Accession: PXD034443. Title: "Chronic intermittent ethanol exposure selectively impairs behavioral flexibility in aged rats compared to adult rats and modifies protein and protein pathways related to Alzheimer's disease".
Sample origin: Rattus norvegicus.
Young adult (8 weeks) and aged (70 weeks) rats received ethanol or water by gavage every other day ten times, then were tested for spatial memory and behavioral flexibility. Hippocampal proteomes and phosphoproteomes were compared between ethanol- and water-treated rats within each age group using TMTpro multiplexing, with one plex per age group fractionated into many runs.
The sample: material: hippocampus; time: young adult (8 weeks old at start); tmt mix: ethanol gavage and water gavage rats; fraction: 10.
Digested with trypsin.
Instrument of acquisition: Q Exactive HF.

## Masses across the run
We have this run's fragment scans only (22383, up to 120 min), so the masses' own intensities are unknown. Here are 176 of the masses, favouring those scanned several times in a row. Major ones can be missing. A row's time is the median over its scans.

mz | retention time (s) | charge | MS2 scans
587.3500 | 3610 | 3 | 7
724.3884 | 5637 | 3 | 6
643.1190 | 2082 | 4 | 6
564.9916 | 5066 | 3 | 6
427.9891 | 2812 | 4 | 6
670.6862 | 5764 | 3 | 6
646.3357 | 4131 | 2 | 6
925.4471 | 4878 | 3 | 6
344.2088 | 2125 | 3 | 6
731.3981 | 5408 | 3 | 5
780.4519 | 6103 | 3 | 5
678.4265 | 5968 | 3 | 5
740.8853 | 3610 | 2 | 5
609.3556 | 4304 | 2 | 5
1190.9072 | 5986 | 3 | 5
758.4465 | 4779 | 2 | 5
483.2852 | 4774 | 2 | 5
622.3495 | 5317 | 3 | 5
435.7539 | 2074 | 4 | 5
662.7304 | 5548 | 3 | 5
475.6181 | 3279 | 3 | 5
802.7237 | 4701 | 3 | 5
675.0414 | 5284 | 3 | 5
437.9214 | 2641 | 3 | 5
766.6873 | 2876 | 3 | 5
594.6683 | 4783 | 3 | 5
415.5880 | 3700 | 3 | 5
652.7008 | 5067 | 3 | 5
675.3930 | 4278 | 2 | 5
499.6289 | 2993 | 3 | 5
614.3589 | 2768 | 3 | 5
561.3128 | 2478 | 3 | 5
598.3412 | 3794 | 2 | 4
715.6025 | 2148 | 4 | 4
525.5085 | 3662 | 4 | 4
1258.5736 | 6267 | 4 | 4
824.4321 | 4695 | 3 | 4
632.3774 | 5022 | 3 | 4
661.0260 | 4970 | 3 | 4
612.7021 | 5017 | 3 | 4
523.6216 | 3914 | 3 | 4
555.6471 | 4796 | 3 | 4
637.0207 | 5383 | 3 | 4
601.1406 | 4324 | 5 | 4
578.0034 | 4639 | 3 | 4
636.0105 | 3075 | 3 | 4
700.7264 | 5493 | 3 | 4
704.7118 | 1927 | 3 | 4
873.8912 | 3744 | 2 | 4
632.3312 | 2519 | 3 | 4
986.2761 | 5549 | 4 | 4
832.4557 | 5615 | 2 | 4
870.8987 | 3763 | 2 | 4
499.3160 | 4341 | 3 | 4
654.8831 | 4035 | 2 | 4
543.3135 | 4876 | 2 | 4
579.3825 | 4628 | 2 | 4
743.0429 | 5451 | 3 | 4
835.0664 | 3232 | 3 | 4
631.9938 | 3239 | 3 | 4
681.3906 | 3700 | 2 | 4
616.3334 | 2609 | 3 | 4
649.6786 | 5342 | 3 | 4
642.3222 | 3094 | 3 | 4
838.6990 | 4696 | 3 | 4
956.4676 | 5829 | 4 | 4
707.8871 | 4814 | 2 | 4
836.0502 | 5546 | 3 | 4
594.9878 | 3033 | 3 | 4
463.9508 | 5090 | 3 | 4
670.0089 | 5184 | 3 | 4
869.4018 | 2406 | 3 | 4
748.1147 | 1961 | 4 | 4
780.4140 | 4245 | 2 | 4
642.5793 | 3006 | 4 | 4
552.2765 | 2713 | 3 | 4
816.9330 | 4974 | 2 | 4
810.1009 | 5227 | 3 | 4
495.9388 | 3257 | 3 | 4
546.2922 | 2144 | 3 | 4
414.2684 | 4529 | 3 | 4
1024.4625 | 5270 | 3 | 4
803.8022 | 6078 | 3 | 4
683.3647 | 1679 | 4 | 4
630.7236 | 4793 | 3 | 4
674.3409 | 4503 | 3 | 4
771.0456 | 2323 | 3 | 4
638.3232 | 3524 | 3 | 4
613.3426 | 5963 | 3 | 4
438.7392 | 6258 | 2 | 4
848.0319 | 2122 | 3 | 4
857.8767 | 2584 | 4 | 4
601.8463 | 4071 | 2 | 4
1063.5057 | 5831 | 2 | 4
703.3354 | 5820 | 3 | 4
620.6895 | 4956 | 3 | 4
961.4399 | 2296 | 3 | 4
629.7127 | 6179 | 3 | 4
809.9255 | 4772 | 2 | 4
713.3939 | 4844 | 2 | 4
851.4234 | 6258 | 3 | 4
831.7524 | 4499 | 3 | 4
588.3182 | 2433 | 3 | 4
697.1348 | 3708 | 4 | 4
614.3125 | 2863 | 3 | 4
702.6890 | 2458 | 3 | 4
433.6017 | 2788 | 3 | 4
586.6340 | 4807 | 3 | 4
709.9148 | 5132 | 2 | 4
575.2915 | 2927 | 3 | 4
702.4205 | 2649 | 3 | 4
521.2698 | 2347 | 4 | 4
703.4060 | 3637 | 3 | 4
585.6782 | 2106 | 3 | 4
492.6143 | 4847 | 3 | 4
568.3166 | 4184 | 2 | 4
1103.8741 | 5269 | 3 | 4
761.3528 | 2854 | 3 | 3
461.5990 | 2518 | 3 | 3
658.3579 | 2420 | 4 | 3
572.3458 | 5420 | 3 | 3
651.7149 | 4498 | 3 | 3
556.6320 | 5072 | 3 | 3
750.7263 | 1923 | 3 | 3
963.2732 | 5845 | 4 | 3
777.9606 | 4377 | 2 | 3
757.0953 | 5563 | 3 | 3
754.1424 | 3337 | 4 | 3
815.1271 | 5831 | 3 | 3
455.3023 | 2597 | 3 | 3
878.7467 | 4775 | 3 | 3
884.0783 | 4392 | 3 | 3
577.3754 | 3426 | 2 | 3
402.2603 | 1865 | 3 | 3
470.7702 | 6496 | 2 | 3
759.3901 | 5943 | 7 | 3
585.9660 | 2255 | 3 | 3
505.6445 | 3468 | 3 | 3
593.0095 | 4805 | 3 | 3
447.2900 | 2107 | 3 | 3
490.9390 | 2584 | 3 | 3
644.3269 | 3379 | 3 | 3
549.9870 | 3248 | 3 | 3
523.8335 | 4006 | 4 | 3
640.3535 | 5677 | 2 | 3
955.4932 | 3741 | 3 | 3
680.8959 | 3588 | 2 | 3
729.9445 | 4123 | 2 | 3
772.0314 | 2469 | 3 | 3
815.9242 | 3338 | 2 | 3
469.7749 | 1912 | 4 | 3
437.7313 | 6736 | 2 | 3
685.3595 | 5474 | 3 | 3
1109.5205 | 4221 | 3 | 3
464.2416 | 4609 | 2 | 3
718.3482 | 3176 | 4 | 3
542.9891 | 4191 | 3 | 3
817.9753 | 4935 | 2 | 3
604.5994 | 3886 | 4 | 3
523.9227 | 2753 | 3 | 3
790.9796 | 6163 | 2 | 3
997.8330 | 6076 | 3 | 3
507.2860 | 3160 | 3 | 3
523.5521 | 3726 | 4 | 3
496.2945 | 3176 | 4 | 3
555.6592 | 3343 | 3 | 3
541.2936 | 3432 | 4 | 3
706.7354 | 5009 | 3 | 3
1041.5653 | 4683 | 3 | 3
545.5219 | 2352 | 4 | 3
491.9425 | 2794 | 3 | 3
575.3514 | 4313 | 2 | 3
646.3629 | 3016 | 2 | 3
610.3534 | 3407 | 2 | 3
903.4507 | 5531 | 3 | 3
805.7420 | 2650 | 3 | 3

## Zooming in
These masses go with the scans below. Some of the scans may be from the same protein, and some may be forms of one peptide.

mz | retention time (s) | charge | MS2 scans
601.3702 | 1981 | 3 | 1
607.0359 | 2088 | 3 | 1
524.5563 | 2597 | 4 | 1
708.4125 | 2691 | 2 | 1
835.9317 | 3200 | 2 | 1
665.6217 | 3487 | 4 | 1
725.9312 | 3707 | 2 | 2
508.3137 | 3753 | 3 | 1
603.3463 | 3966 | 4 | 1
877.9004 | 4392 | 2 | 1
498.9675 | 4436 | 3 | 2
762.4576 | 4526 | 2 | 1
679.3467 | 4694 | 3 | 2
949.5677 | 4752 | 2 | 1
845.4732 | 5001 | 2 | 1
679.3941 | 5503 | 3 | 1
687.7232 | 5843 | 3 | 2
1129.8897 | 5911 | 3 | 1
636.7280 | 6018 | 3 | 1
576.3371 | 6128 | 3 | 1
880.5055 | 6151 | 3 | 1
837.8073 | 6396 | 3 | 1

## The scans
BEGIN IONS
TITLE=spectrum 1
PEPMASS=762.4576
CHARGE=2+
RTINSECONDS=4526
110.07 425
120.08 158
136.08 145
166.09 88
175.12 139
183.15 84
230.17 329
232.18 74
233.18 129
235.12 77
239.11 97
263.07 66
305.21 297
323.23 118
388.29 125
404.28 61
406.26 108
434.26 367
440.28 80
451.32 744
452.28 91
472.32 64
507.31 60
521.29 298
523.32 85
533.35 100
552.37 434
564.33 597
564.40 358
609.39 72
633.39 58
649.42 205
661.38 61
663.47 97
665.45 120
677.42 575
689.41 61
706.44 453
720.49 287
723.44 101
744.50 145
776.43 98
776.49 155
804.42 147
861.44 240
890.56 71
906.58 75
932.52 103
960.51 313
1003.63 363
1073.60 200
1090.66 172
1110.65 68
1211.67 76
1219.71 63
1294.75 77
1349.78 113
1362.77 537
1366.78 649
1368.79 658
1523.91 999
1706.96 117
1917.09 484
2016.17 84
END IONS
Suggested sequence: (tmtpro)-ESPWGVLK(tmtpro) (near certain, 99%)
From: Histamine H1 receptor (Hrh1, P31390)
What each peak is:
305.21	whole tag
406.26	a1
434.26	b1
451.32	y1
521.29	b2
564.40	y2
663.47	y3
720.49	y4
776.43	a4
804.42	b4
861.44	b5
906.58	y5
932.52	a6
960.51	b6
1003.63	y6
1073.60	b7
1090.66	y7
1523.91	precursor

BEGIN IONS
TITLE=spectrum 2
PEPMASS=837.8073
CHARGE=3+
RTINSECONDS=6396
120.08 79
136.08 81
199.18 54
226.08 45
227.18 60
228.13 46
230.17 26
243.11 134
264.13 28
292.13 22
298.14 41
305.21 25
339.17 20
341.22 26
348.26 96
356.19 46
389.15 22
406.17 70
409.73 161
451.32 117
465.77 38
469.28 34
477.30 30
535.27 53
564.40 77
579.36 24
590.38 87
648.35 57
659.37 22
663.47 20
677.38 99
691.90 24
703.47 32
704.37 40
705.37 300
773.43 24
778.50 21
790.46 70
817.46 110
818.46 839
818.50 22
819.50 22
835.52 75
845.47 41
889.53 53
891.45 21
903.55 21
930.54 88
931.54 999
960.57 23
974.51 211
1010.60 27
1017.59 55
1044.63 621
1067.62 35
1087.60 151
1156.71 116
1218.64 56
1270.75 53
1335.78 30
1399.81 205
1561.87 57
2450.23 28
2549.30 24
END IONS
Suggested sequence: (tmtpro)-GDLSPAELMMLTIGDVIK(tmtpro) (very likely, 90%)
From: Elongator complex protein 3 (Elp3, D4ACM1)
What each peak is:
305.21	whole tag
451.32	y1
564.40	y2
659.37	b4-H2O
663.47	y3
677.38	b4
778.50	y4
818.50	y5-NH3
819.50	y5-NH3 iso1
835.52	y5
845.47	b6
974.51	b7
1087.60	b8
1218.64	b9

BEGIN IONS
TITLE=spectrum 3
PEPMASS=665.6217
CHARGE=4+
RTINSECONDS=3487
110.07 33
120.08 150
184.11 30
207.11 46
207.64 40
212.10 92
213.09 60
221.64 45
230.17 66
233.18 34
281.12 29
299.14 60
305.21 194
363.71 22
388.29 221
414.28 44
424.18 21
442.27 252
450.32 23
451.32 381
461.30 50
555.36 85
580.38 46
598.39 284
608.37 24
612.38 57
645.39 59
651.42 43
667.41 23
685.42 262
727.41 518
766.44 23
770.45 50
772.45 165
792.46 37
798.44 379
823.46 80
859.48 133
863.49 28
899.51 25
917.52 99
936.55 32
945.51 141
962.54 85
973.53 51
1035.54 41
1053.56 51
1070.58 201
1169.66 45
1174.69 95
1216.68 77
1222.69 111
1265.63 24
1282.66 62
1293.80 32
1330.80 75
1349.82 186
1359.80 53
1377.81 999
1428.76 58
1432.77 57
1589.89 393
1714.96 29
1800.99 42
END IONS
Suggested sequence: (tmtpro)-HLGDAFK(tmtpro)PDPNSSSFK(tmtpro) (near certain, 99%)
From: TNF receptor-associated factor (Traf3, A0A0G2K7X2)
What each peak is:
110.07	immonium H
120.08	immonium F
184.11	int PN-CO
212.10	int PN
213.09	int PD
221.64	b1++
281.12	int PNS-H2O
299.14	int PNS
305.21	whole tag
414.28	a1
424.18	int PDPN
442.27	b1
451.32	y1
555.36	b2
580.38	y2-H2O
598.39	y2
612.38	b3
645.39	int K(tmtpro)PD
651.42	int AFK(tmtpro)
667.41	y3-H2O
685.42	y3
727.41	b4
766.44	int DAFK(tmtpro)
770.45	a5
772.45	y4
792.46	int FK(tmtpro)PD
798.44	b5
859.48	y5
917.52	a6
945.51	b6
973.53	y6
1053.56	y7-NH3
1070.58	y7
1265.63	y9-NH3
1282.66	y9
1349.82	a7
1359.80	b7-H2O
1377.81	b7
1589.89	b9
1714.96	y10
1800.99	b11

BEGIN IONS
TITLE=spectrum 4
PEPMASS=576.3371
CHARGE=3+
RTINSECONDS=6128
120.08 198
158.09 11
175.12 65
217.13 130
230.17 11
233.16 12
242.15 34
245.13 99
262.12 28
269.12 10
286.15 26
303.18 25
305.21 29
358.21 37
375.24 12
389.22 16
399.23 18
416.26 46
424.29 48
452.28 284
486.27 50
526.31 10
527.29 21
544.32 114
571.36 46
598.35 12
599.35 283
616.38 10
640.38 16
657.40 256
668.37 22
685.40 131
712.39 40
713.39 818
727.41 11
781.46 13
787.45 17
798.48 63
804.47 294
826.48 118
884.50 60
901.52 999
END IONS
Suggested sequence: (tmtpro)-FFNIPFLQLQR (near certain, 99%)
From: Rab-like protein 6 (Rabl6, A6JT87)
What each peak is:
120.08	immonium F
158.09	y1-NH3
175.12	y1
217.13	int PF-CO
242.15	int LQ
245.13	int PF
262.12	int FN
286.15	y2-NH3
303.18	y2
305.21	whole tag
358.21	int IPF
389.22	int FLQ
399.23	y3-NH3
416.26	y3
424.29	a1
452.28	b1
486.27	int PFLQ
526.31	y4-H2O
527.29	y4-NH3
544.32	y4
571.36	a2
599.35	b2
640.38	y5-NH3
657.40	y5
685.40	a3
713.39	b3
727.41	int PFLQLQ
787.45	y6-NH3
798.48	a4
804.47	y6
826.48	b4
884.50	y7-NH3
901.52	y7

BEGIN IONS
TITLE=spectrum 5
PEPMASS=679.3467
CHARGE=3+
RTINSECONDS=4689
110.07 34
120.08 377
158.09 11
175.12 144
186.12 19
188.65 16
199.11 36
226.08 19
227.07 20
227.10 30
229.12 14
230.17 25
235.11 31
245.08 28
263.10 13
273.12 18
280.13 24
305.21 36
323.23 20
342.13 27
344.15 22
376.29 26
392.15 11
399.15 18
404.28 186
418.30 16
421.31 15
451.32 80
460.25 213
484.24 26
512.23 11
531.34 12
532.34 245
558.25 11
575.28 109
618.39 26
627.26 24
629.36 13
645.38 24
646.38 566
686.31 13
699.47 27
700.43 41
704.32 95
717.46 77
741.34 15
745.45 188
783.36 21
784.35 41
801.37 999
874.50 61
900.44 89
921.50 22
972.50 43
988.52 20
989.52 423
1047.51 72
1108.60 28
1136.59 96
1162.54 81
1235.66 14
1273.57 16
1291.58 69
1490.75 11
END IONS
Suggested sequence: (tmtpro)-VQNVEDFVPEDGLDR (near certain, 99%)
From: Rab-like protein 6 (Rabl6, A6JT87)
What each peak is:
120.08	immonium F
158.09	y1-NH3
175.12	y1
199.11	int PE-CO
227.07	int ED-H2O
227.10	int PE
229.12	int VE
235.11	int DF-CO
245.08	int ED
263.10	int DF
273.12	y2-NH3
305.21	whole tag
342.13	int PED
344.15	int VED
376.29	a1
392.15	int EDF
399.15	int PEDG
404.28	b1
460.25	y4
512.23	int PEDGL
532.34	b2
558.25	y5-NH3
575.28	y5
618.39	a3
627.26	int PEDGLD
629.36	b3-NH3
646.38	b3
686.31	y6-H2O
704.32	y6
717.46	a4
745.45	b4
783.36	y7-H2O
784.35	y7-NH3
801.37	y7
874.50	b5
900.44	y8
972.50	b6-NH3
989.52	b6
1047.51	y9
1108.60	a7
1136.59	b7
1162.54	y10
1235.66	b8
1273.57	y11-H2O
1291.58	y11

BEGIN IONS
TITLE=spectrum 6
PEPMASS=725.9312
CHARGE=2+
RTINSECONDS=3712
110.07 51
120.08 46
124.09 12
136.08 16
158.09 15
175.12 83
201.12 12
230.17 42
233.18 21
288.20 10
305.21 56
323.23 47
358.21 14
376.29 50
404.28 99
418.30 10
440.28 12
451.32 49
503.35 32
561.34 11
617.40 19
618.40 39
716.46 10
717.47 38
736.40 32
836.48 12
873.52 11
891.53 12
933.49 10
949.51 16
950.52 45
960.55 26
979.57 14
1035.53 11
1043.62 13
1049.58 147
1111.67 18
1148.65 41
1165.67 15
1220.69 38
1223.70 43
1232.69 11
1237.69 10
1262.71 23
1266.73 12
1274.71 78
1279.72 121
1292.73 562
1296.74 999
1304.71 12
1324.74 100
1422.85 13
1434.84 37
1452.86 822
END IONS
Suggested sequence: (tmtpro)-VVNVSSSVSLR (very likely, 90%)
From: Carbonyl reductase [NADPH] 1 (Cbr1, P47727)
What each peak is:
158.09	y1-NH3
175.12	y1
288.20	y2
305.21	whole tag
358.21	y3-NH3
376.29	a1
404.28	b1
503.35	b2
561.34	y5
617.40	b3
716.46	b4

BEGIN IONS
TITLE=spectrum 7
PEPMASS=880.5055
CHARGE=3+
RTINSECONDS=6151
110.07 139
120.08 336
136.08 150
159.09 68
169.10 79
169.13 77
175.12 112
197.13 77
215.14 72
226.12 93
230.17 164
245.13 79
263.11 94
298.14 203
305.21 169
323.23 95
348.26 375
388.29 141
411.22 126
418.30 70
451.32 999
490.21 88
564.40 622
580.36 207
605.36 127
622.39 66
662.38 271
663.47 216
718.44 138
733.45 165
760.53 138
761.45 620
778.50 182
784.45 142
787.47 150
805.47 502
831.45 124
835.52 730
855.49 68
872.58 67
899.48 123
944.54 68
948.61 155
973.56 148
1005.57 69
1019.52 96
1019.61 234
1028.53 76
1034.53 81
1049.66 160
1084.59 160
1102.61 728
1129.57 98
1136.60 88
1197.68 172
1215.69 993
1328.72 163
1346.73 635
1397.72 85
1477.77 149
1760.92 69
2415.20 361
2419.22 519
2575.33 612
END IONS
Relative to scan 2, this peptide measures about 128.09 Da heavier. The peaks in common include that scan's y1, y2, y3, y4 and y5. Moved by the same mass: that scan's b4 to 805.47 (b5 here), b6 to 973.56 (b7 here), b7 to 1102.61 (b8 here), b8 to 1215.69 (b9 here), b9 to 1346.73 (b10 here).
Suggested sequence: K(tmtpro)GDLSPAELMMLTIGDVIK(tmtpro) (near certain, 98%)
From: Elongator complex protein 3 (Elp3, D4ACM1)
What each peak is:
169.10	int PA
197.13	int LT-H2O
215.14	int LT
298.14	int PAE
305.21	whole tag
411.22	int PAEL
451.32	y1
564.40	y2
605.36	b3
663.47	y3
718.44	b4
778.50	y4
787.47	b5-H2O
805.47	b5
835.52	y5
948.61	y6
973.56	b7
1049.66	y7
1084.59	b8-H2O
1102.61	b8
1197.68	b9-H2O
1215.69	b9
1328.72	b10-H2O
1346.73	b10
1477.77	b11

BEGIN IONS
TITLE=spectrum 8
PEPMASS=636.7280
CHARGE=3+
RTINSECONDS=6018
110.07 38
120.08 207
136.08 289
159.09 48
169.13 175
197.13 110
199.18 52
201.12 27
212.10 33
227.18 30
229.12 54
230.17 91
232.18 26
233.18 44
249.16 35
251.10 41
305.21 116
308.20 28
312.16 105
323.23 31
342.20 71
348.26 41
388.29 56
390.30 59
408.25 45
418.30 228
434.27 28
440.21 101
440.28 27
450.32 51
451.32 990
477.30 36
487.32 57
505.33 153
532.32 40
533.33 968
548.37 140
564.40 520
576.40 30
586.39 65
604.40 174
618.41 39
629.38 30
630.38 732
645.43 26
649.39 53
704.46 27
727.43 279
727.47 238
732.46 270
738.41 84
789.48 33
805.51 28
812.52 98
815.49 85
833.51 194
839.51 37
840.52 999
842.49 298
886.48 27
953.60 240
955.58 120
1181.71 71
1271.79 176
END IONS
Suggested sequence: (tmtpro)-IDPPLIIDYLK(tmtpro) (near certain, 99%)
From: Poly [ADP-ribose] polymerase (Parp14, F1LZ05)
What each peak is:
136.08	immonium Y
199.18	int LI-CO
201.12	int ID-CO
227.18	int LI
229.12	int ID
305.21	whole tag
308.20	int PPL
342.20	int IID
390.30	a1
418.30	b1
451.32	y1
505.33	a2
533.33	b2
564.40	y2
630.38	b3
649.39	int PPLIID
727.43	b4
727.47	y3
812.52	a5
840.52	b5
842.49	y4
953.60	b6
955.58	y5
1181.71	b8

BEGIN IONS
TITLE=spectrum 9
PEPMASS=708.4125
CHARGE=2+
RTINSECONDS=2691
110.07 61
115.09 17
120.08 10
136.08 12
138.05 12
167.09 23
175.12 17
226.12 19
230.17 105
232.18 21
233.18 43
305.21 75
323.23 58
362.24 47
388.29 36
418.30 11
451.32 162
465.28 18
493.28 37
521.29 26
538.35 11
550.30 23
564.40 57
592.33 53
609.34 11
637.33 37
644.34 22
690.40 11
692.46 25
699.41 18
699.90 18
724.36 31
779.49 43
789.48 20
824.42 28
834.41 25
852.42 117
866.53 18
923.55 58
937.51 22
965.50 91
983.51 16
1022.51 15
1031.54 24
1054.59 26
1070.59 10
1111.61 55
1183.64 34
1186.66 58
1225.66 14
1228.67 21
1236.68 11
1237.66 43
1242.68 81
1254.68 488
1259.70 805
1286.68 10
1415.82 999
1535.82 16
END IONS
Suggested sequence: (tmtpro)-GMGSSQLK(tmtpro) (near certain, 99%)
From: Superoxide dismutase copper chaperone (Ccs, A0A0G2JSZ9)
What each peak is:
305.21	whole tag
362.24	b1
451.32	y1
465.28	a2
493.28	b2
550.30	b3
564.40	y2
609.34	a4
637.33	b4
692.46	y3
699.41	precursor-H2O++
699.90	precursor-NH3++
724.36	b5
779.49	y4
824.42	a6
834.41	b6-H2O
852.42	b6
866.53	y5
923.55	y6
937.51	a7
965.50	b7
1054.59	y7
1415.82	precursor

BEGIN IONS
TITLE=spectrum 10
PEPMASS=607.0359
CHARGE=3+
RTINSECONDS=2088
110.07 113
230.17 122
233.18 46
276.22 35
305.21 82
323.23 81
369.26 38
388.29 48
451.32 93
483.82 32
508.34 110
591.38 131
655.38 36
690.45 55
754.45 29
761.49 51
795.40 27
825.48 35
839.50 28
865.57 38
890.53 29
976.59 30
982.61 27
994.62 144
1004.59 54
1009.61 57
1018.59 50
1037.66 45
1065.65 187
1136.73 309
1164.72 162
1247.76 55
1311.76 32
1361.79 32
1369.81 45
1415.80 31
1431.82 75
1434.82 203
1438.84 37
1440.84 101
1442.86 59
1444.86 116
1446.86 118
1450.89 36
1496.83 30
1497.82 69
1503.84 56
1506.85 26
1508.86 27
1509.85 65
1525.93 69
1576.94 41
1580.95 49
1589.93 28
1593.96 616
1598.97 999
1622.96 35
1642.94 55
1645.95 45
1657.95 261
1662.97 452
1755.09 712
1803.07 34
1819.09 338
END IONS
Suggested sequence: (tmtpro)-K(tmtpro)QEAVM(ox)GK(tmtpro) (very likely, 90%)
From: TNF receptor-associated factor (Traf3, A0A0G2K7X2)
What each peak is:
305.21	whole tag
369.26	b1++
451.32	y1
508.34	y2
591.38	y3-CH4SO
655.38	y3
690.45	y4-CH4SO
754.45	y4
761.49	y5-CH4SO
825.48	y5
865.57	b2
890.53	y6-CH4SO
994.62	b3
1018.59	y7-CH4SO
1037.66	a4
1065.65	b4
1136.73	a5
1164.72	b5
1247.76	b6-CH4SO
1311.76	b6
1819.09	precursor

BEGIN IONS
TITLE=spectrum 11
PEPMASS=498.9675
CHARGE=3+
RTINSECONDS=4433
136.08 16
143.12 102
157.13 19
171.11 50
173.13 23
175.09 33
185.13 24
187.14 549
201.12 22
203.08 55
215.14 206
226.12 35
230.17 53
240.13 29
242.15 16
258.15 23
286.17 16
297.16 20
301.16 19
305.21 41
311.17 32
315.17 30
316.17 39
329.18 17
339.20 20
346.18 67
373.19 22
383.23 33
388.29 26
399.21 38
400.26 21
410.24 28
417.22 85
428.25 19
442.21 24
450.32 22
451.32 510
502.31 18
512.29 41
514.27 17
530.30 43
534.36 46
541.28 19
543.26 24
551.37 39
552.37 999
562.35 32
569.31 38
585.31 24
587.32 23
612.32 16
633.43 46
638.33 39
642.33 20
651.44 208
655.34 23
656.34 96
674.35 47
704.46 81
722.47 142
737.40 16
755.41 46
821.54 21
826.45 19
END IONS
Suggested sequence: TLMALGSVAVTK(tmtpro) (near certain, 99%)
From: Transgelin-3 (Tagln3, P37805)
What each peak is:
143.12	int LG-CO
157.13	int AL-CO
171.11	int LG
173.13	int VT-CO
175.09	int MA-CO
185.13	int AL
187.14	a2
201.12	int VT
203.08	int MA
215.14	b2
240.13	int LGS-H2O
242.15	int ALG
258.15	int LGS
305.21	whole tag
315.17	int GSVA
316.17	int LMA
329.18	int ALGS
346.18	b3
373.19	int MALG
399.21	b4-H2O
417.22	b4
451.32	y1
502.31	a5
512.29	b5-H2O
530.30	b5
534.36	y2-H2O
552.37	y2
569.31	b6-H2O
587.32	b6
633.43	y3-H2O
651.44	y3
656.34	b7-H2O
674.35	b7
704.46	y4-H2O
722.47	y4
755.41	b8-H2O
821.54	y5
826.45	b9-H2O

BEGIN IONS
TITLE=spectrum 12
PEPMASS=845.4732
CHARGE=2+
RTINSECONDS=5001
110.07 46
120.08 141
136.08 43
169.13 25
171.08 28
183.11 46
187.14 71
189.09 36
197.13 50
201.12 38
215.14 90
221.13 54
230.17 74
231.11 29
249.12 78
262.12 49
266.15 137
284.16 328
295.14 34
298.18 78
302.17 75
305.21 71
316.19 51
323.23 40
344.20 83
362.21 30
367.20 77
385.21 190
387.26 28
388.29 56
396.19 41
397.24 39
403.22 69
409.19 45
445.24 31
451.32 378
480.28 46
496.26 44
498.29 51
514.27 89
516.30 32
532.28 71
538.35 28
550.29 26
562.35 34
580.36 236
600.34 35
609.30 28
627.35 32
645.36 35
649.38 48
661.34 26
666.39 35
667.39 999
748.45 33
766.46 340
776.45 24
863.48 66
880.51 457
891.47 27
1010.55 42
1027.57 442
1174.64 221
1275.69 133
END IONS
Suggested sequence: ISTLTFFNVSEK(tmtpro) (near certain, 99%)
From: Opioid-binding protein/cell adhesion molecule (Opcml, P32736)
What each peak is:
120.08	immonium F
171.08	int ST-H2O
183.11	b2-H2O
187.14	int TL-CO
189.09	int ST
197.13	int TL-H2O
201.12	b2
215.14	int TL
221.13	int TF-CO
231.11	int TF-H2O
249.12	int TF
262.12	int FN
284.16	b3-H2O
295.14	int FF
298.18	int TLT-H2O
302.17	b3
305.21	whole tag
316.19	int TLT
344.20	int LTF-H2O
362.21	int LTF
396.19	int TFF
397.24	b4-H2O
403.22	int STLT
409.19	int FFN
451.32	y1
498.29	b5-H2O
516.30	b5
562.35	y2-H2O
580.36	y2
645.36	b6-H2O
649.38	y3-H2O
667.39	y3
748.45	y4-H2O
766.46	y4
863.48	y5-NH3
880.51	y5
1010.55	y6-NH3
1027.57	y6
1174.64	y7
1275.69	y8

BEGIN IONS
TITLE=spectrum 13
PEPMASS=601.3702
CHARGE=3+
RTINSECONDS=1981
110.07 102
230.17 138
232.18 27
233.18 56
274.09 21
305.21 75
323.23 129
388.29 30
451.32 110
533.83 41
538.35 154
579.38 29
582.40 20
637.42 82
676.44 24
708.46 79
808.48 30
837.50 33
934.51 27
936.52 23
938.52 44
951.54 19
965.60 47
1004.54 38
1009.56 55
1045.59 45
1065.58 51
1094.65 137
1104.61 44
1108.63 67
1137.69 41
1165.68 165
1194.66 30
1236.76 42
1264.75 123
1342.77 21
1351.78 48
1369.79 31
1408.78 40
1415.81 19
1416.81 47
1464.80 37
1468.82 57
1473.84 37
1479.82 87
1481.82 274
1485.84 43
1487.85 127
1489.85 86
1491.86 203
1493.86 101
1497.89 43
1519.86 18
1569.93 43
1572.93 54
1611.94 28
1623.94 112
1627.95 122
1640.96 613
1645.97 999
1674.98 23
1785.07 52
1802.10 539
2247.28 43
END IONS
Suggested sequence: (tmtpro)-K(tmtpro)NNEAVSK(tmtpro) (near certain, 99%)
From: 2-hydroxyacyl-CoA lyase 1 (Hacl1, Q8CHM7)
What each peak is:
305.21	whole tag
451.32	y1
538.35	y2
637.42	y3
708.46	y4
837.50	y5
934.51	y6-NH3
951.54	y6
965.60	b3
1065.58	y7
1094.65	b4
1137.69	a5
1165.68	b5
1236.76	a6
1264.75	b6
1351.78	b7
1802.10	precursor

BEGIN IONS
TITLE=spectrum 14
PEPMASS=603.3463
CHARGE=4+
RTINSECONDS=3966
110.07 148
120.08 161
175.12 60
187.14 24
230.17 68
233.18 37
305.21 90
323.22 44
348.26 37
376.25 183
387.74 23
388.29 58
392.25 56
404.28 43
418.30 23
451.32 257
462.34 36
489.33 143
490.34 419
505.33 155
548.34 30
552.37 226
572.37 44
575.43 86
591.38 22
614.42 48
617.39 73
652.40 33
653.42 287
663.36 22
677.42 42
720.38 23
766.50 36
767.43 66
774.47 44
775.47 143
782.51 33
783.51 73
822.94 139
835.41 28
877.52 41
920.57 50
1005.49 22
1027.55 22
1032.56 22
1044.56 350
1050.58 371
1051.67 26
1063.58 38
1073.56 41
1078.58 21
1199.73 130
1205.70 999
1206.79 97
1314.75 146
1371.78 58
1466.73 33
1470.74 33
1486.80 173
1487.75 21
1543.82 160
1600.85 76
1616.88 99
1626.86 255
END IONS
Suggested sequence: (tmtpro)-SLFDK(tmtpro)DGDGTITTK(tmtpro) (near certain, 99%)
From: Calmodulin-1 (Calm1, P0DP29)
What each peak is:
120.08	immonium F
305.21	whole tag
392.25	b1
451.32	y1
505.33	b2
552.37	y2
652.40	b3
653.42	y3
663.36	int DK(tmtpro)D
720.38	int DK(tmtpro)DG
766.50	y4
767.43	b4
822.94	b10++
1199.73	b5
1314.75	b6
1371.78	b7
1486.80	b8
1543.82	b9
1626.86	b10-H2O

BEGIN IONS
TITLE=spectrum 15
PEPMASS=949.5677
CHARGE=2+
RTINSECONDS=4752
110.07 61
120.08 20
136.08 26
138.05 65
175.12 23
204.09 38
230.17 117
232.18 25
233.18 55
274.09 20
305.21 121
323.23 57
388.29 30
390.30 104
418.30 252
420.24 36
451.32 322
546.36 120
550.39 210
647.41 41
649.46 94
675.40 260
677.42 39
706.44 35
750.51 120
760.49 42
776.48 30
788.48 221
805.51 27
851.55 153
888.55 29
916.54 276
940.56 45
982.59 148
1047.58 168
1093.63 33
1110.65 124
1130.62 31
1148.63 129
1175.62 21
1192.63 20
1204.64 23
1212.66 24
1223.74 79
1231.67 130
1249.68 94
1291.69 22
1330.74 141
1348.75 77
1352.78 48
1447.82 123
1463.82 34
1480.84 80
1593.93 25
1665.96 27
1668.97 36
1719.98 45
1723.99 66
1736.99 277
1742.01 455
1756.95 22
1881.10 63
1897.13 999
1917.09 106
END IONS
Suggested sequence: (tmtpro)-IQELQMTTVVK(tmtpro) (near certain, 99%)
From: Threonine synthase-like 2 (Thnsl2, Q5M7T9)
What each peak is:
305.21	whole tag
390.30	a1
418.30	b1
451.32	y1
546.36	b2
550.39	y2
647.41	a3
649.46	y3
675.40	b3
750.51	y4
760.49	a4
788.48	b4
851.55	y5
888.55	a5
916.54	b5
940.56	precursor-H2O++
982.59	y6
1047.58	b6
1093.63	y7-NH3
1110.65	y7
1130.62	b7-H2O
1148.63	b7
1223.74	y8
1231.67	b8-H2O
1249.68	b8
1330.74	b9-H2O
1348.75	b9
1352.78	y9
1447.82	b10
1463.82	y10-NH3
1480.84	y10

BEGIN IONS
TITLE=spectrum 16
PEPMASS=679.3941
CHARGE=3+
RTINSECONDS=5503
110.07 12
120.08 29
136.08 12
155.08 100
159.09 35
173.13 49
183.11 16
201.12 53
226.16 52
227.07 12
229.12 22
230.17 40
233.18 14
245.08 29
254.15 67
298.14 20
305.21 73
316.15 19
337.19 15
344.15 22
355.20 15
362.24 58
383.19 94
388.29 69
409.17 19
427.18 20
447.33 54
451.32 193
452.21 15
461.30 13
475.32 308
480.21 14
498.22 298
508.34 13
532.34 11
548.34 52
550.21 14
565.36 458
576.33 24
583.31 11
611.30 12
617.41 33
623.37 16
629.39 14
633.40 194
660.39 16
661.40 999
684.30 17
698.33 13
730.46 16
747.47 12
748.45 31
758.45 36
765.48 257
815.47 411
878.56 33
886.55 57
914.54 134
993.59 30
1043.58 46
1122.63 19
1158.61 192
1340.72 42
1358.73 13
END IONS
Suggested sequence: (tmtpro)-GLWPGVEDLSLNK(tmtpro) (near certain, 99%)
From: Lysophospholipid acyltransferase 5 (Lpcat3, Q5FVN0)
What each peak is:
155.08	int PG
159.09	immonium W
173.13	int LS-CO
183.11	int LS-H2O
201.12	int LS
227.07	int ED-H2O
229.12	int VE
245.08	int ED
254.15	int PGV
298.14	int DLS-H2O
305.21	whole tag
316.15	int DLS
344.15	int VED
362.24	b1
383.19	int PGVE
447.33	a2
451.32	y1
475.32	b2
498.22	int PGVED
548.34	y2-NH3
565.36	y2
611.30	int PGVEDL
633.40	a3
661.40	b3
730.46	a4
747.47	y4-H2O
748.45	y4-NH3
758.45	b4
765.48	y4
815.47	b5
878.56	y5
886.55	a6
914.54	b6
993.59	y6
1043.58	b7
1122.63	y7
1158.61	b8
1340.72	b10-H2O
1358.73	b10

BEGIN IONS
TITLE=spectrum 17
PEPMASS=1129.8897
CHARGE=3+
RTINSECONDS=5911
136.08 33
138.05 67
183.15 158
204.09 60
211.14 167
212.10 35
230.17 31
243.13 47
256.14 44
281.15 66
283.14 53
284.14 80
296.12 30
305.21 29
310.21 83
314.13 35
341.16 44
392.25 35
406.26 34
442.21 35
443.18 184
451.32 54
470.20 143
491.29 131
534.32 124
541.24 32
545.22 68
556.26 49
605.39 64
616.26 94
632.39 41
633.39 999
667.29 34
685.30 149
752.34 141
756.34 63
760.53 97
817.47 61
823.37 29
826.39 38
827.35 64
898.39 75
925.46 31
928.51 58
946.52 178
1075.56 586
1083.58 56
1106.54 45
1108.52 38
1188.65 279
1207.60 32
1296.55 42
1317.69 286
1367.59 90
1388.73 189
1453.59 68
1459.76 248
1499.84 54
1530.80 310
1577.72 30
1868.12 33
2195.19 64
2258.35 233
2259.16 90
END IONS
Suggested sequence: (tmtpro)-TQVPSEELEAAAPWGEPNAPASSSDAPIVY (very likely, 90%)
From: Diacylglycerol kinase gamma (Dgkg, P49620)
What each peak is:
136.08	immonium Y
183.15	int PI-CO
211.14	int PI
212.10	int PN
243.13	int EL
256.14	int PW-CO
281.15	y2
283.14	int PNA
284.14	int PW
296.12	int PSE-H2O
305.21	whole tag
310.21	int PIV
314.13	int PSE
341.16	int PWG
406.26	b1
443.18	int PSEE
470.20	int PWGE
491.29	y4
534.32	b2
545.22	int PASSSD
556.26	int PSEEL
605.39	a3
633.39	b3
685.30	int PSEELE
817.47	b5
928.51	b6-H2O
946.52	b6
1075.56	b7
1106.54	y11
1188.65	b8
1317.69	b9
1388.73	b10
1459.76	b11
1530.80	b12

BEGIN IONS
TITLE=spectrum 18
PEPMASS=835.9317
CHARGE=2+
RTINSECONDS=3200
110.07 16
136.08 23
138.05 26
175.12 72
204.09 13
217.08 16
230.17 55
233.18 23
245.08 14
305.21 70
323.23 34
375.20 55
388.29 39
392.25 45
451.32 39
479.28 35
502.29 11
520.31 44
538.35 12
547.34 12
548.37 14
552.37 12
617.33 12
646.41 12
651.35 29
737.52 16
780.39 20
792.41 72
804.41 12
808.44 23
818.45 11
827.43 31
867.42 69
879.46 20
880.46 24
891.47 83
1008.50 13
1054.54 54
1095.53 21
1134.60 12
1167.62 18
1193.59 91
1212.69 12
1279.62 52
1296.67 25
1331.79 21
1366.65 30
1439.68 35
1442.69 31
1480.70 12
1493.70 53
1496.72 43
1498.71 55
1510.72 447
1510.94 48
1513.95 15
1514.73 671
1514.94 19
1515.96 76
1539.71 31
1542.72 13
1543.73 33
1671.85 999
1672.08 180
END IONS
Suggested sequence: (tmtpro)-SSPSEVYLEAER (near certain, 99%)
From: Osmosensitive cation channel TMEM63C (Tmem63c, D3ZNF5)
What each peak is:
136.08	immonium Y
175.12	y1
305.21	whole tag
375.20	y3
392.25	b1
479.28	b2
617.33	y5
780.39	y6
792.41	b5
827.43	precursor-NH3++
879.46	y7
891.47	b6
1008.50	y8
1054.54	b7
1095.53	y9
1167.62	b8
1279.62	y11
1296.67	b9

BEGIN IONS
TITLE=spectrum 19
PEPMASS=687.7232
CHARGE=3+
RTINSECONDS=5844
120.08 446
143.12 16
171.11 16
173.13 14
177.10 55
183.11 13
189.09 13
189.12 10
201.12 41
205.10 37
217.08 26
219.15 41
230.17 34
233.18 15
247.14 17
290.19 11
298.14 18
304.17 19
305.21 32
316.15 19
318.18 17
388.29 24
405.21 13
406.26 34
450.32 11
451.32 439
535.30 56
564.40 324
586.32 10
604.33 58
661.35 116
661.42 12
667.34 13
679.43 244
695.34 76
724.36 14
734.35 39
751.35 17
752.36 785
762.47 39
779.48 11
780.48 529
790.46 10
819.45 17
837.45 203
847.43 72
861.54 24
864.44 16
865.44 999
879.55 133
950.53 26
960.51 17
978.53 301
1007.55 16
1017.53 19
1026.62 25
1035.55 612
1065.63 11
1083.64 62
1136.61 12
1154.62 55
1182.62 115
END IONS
Suggested sequence: (tmtpro)-TEC(cam)GLLGFVTDLK(tmtpro) (near certain, 99%)
From: Plasma membrane calcium-transporting ATPase 4 (Atp2b4, Q64542)
What each peak is:
120.08	immonium F
143.12	int GL-CO
171.11	int GL
173.13	int VT-CO
177.10	int GF-CO
183.11	int VT-H2O
189.09	int TD-CO
201.12	int VT
205.10	int GF
217.08	int TD
219.15	int FV-CO
247.14	int FV
298.14	int VTD-H2O
304.17	int GFV
305.21	whole tag
316.15	int VTD
318.18	int LGF
405.21	int GFVT
406.26	b1
451.32	y1
535.30	b2
564.40	y2
661.42	y3-H2O
667.34	a3
679.43	y3
695.34	b3
724.36	a4
734.35	b4-H2O
752.36	b4
762.47	y4-H2O
780.48	y4
819.45	y12-H2O++
837.45	a5
847.43	b5-H2O
861.54	y5-H2O
865.44	b5
879.55	y5
950.53	a6
960.51	b6-H2O
978.53	b6
1007.55	a7
1017.53	b7-H2O
1026.62	y6
1035.55	b7
1065.63	y7-H2O
1083.64	y7
1154.62	a8
1182.62	b8

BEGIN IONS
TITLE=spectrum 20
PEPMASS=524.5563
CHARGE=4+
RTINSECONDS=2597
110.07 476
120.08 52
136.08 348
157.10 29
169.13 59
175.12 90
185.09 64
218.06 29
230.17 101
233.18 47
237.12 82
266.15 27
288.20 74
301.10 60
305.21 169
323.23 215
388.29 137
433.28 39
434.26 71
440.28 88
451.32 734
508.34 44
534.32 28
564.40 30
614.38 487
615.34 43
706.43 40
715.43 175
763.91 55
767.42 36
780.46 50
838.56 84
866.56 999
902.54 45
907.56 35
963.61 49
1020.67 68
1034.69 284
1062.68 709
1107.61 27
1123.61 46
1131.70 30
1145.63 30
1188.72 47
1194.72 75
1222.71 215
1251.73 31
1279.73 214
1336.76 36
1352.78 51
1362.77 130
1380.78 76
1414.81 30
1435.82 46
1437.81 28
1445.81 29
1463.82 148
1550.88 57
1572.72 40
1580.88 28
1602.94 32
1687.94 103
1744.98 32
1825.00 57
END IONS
Suggested sequence: (tmtpro)-EK(tmtpro)PVC(cam)GTTYK(tmtpro) (near certain, 99%)
From: Caprin-1 (Caprin1, Q5M9G3)
What each peak is:
136.08	immonium Y
218.06	int C(cam)G
305.21	whole tag
434.26	b1
451.32	y1
614.38	y2
615.34	y8++
715.43	y3
838.56	a2
866.56	b2
963.61	b3
1034.69	a4
1062.68	b4
1194.72	a5
1222.71	b5
1251.73	a6
1279.73	b6
1352.78	a7
1362.77	b7-H2O
1380.78	b7
1463.82	b8-H2O

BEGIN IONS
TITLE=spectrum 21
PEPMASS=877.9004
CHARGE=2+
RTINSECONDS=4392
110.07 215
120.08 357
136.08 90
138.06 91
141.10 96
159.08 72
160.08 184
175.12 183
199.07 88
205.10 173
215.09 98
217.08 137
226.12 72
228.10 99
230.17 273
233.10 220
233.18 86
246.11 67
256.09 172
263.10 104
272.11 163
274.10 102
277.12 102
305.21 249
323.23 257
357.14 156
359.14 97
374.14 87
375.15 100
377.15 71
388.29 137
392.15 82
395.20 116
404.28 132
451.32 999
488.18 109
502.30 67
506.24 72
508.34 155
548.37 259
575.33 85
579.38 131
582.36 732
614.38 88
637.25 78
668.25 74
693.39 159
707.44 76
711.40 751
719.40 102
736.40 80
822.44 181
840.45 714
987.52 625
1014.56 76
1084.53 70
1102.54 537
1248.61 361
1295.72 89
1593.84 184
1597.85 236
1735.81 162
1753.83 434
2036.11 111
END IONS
Suggested sequence: MTGSEFDFEEMK(tmtpro) (near certain, 99%)
From: Rab GDP dissociation inhibitor beta (Gdi2, P50399)
What each peak is:
120.08	immonium F
159.08	int TG
199.07	int SE-H2O
205.10	a2
215.09	b2-H2O
217.08	int SE
228.10	int TGS-H2O
233.10	b2
246.11	int TGS
256.09	int GSE-H2O
263.10	int FD
272.11	b3-H2O
274.10	int GSE
277.12	int EF
305.21	whole tag
359.14	b4-H2O
374.14	int EFD-H2O
375.15	int TGSE
377.15	b4
392.15	int EFD
451.32	y1
488.18	b5-H2O
582.36	y2
693.39	y3-H2O
711.40	y3
822.44	y4-H2O
840.45	y4
987.52	y5
1084.53	y6-H2O
1102.54	y6

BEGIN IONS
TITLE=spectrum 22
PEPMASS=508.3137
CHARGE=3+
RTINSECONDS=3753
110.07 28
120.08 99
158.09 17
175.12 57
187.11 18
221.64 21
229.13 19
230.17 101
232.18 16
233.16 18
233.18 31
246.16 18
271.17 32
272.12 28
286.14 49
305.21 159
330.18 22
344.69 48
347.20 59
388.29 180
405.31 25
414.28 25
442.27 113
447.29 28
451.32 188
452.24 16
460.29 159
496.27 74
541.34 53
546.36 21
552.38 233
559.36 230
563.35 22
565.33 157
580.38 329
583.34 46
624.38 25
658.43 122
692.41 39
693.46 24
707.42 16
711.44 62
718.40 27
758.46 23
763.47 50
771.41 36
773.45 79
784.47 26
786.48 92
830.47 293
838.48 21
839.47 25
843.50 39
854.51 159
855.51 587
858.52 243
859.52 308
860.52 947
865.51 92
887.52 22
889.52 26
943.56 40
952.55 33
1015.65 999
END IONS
Suggested sequence: K(tmtpro)FLGDVVLTAR (likely, 80%) / (tmtpro)-KFLGDVVLTAR (long shot, 15%)
From: Carbonyl reductase [NADPH] 1 (Cbr1, P47727)
What each peak is for the leading candidate:
120.08	immonium F
158.09	y1-NH3
175.12	y1
221.64	y4-H2O++
229.13	y2-NH3
246.16	y2
271.17	y5-H2O++
272.12	int GDV
286.14	int LGD
305.21	whole tag
330.18	y3-NH3
347.20	y3
405.31	a1
442.27	y4-H2O
460.29	y4
541.34	y5-H2O
552.38	a2
559.36	y5
563.35	b2-NH3
580.38	b2
658.43	y6
693.46	b3
773.45	y7
830.47	y8
865.51	b5
943.56	y9

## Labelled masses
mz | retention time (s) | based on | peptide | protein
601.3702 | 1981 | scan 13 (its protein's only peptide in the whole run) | (tmtpro)-K(tmtpro)NNEAVSK(tmtpro) | Hacl1 (rests on one peptide)
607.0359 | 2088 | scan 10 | (tmtpro)-K(tmtpro)QEAVM(ox)GK(tmtpro) | Traf3
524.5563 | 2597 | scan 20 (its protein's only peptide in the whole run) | (tmtpro)-EK(tmtpro)PVC(cam)GTTYK(tmtpro) | Caprin1 (rests on one peptide)
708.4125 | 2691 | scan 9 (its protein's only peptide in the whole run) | (tmtpro)-GMGSSQLK(tmtpro) | Ccs (rests on one peptide)
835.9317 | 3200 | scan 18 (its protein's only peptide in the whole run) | (tmtpro)-SSPSEVYLEAER | Tmem63c (rests on one peptide)
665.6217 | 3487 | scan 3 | (tmtpro)-HLGDAFK(tmtpro)PDPNSSSFK(tmtpro) | Traf3
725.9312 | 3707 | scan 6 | (tmtpro)-VVNVSSSVSLR | Cbr1
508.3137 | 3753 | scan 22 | K(tmtpro)FLGDVVLTAR (site uncertain) | Cbr1
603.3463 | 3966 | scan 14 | (tmtpro)-SLFDK(tmtpro)DGDGTITTK(tmtpro) | Calm1
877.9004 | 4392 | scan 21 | MTGSEFDFEEMK(tmtpro) | Gdi2
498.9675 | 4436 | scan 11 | TLMALGSVAVTK(tmtpro) | Tagln3
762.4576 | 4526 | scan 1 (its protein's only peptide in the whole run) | (tmtpro)-ESPWGVLK(tmtpro) | Hrh1 (rests on one peptide)
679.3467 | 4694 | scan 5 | (tmtpro)-VQNVEDFVPEDGLDR | Rabl6
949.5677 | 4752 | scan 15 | (tmtpro)-IQELQMTTVVK(tmtpro) | Thnsl2
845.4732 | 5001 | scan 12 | ISTLTFFNVSEK(tmtpro) | Opcml
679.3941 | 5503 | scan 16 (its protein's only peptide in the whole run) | (tmtpro)-GLWPGVEDLSLNK(tmtpro) | Lpcat3 (rests on one peptide)
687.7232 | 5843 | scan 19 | (tmtpro)-TEC(cam)GLLGFVTDLK(tmtpro) | Atp2b4
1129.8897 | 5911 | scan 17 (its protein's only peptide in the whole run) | (tmtpro)-TQVPSEELEAAAPWGEPNAPASSSDAPIVY | Dgkg (rests on one peptide)
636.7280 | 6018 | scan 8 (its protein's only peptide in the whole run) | (tmtpro)-IDPPLIIDYLK(tmtpro) | Parp14 (rests on one peptide)
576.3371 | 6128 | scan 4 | (tmtpro)-FFNIPFLQLQR | Rabl6
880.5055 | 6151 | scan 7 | K(tmtpro)GDLSPAELMMLTIGDVIK(tmtpro) | Elp3
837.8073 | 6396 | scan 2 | (tmtpro)-GDLSPAELMMLTIGDVIK(tmtpro) | Elp3

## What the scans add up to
- Scans 2 and 7: 2 peptides of Elongator complex protein 3 (Elp3, D4ACM1). These scans cover residues 6-24 of its 554 residues.
- Scans 3 and 10: 2 peptides of TNF receptor-associated factor (Traf3, A0A0G2K7X2). These scans cover residues 471-478 and 549-564 of its 610 residues.
- Scans 4 and 5: 2 peptides of Rab-like protein 6 (Rabl6, A6JT87). These scans cover residues 226-236 and 391-405 of its 731 residues.
- Scans 6 and 22: 2 peptides of Carbonyl reductase [NADPH] 1 (Cbr1, P47727). These scans cover residues 28-38 and 135-145 of its 277 residues.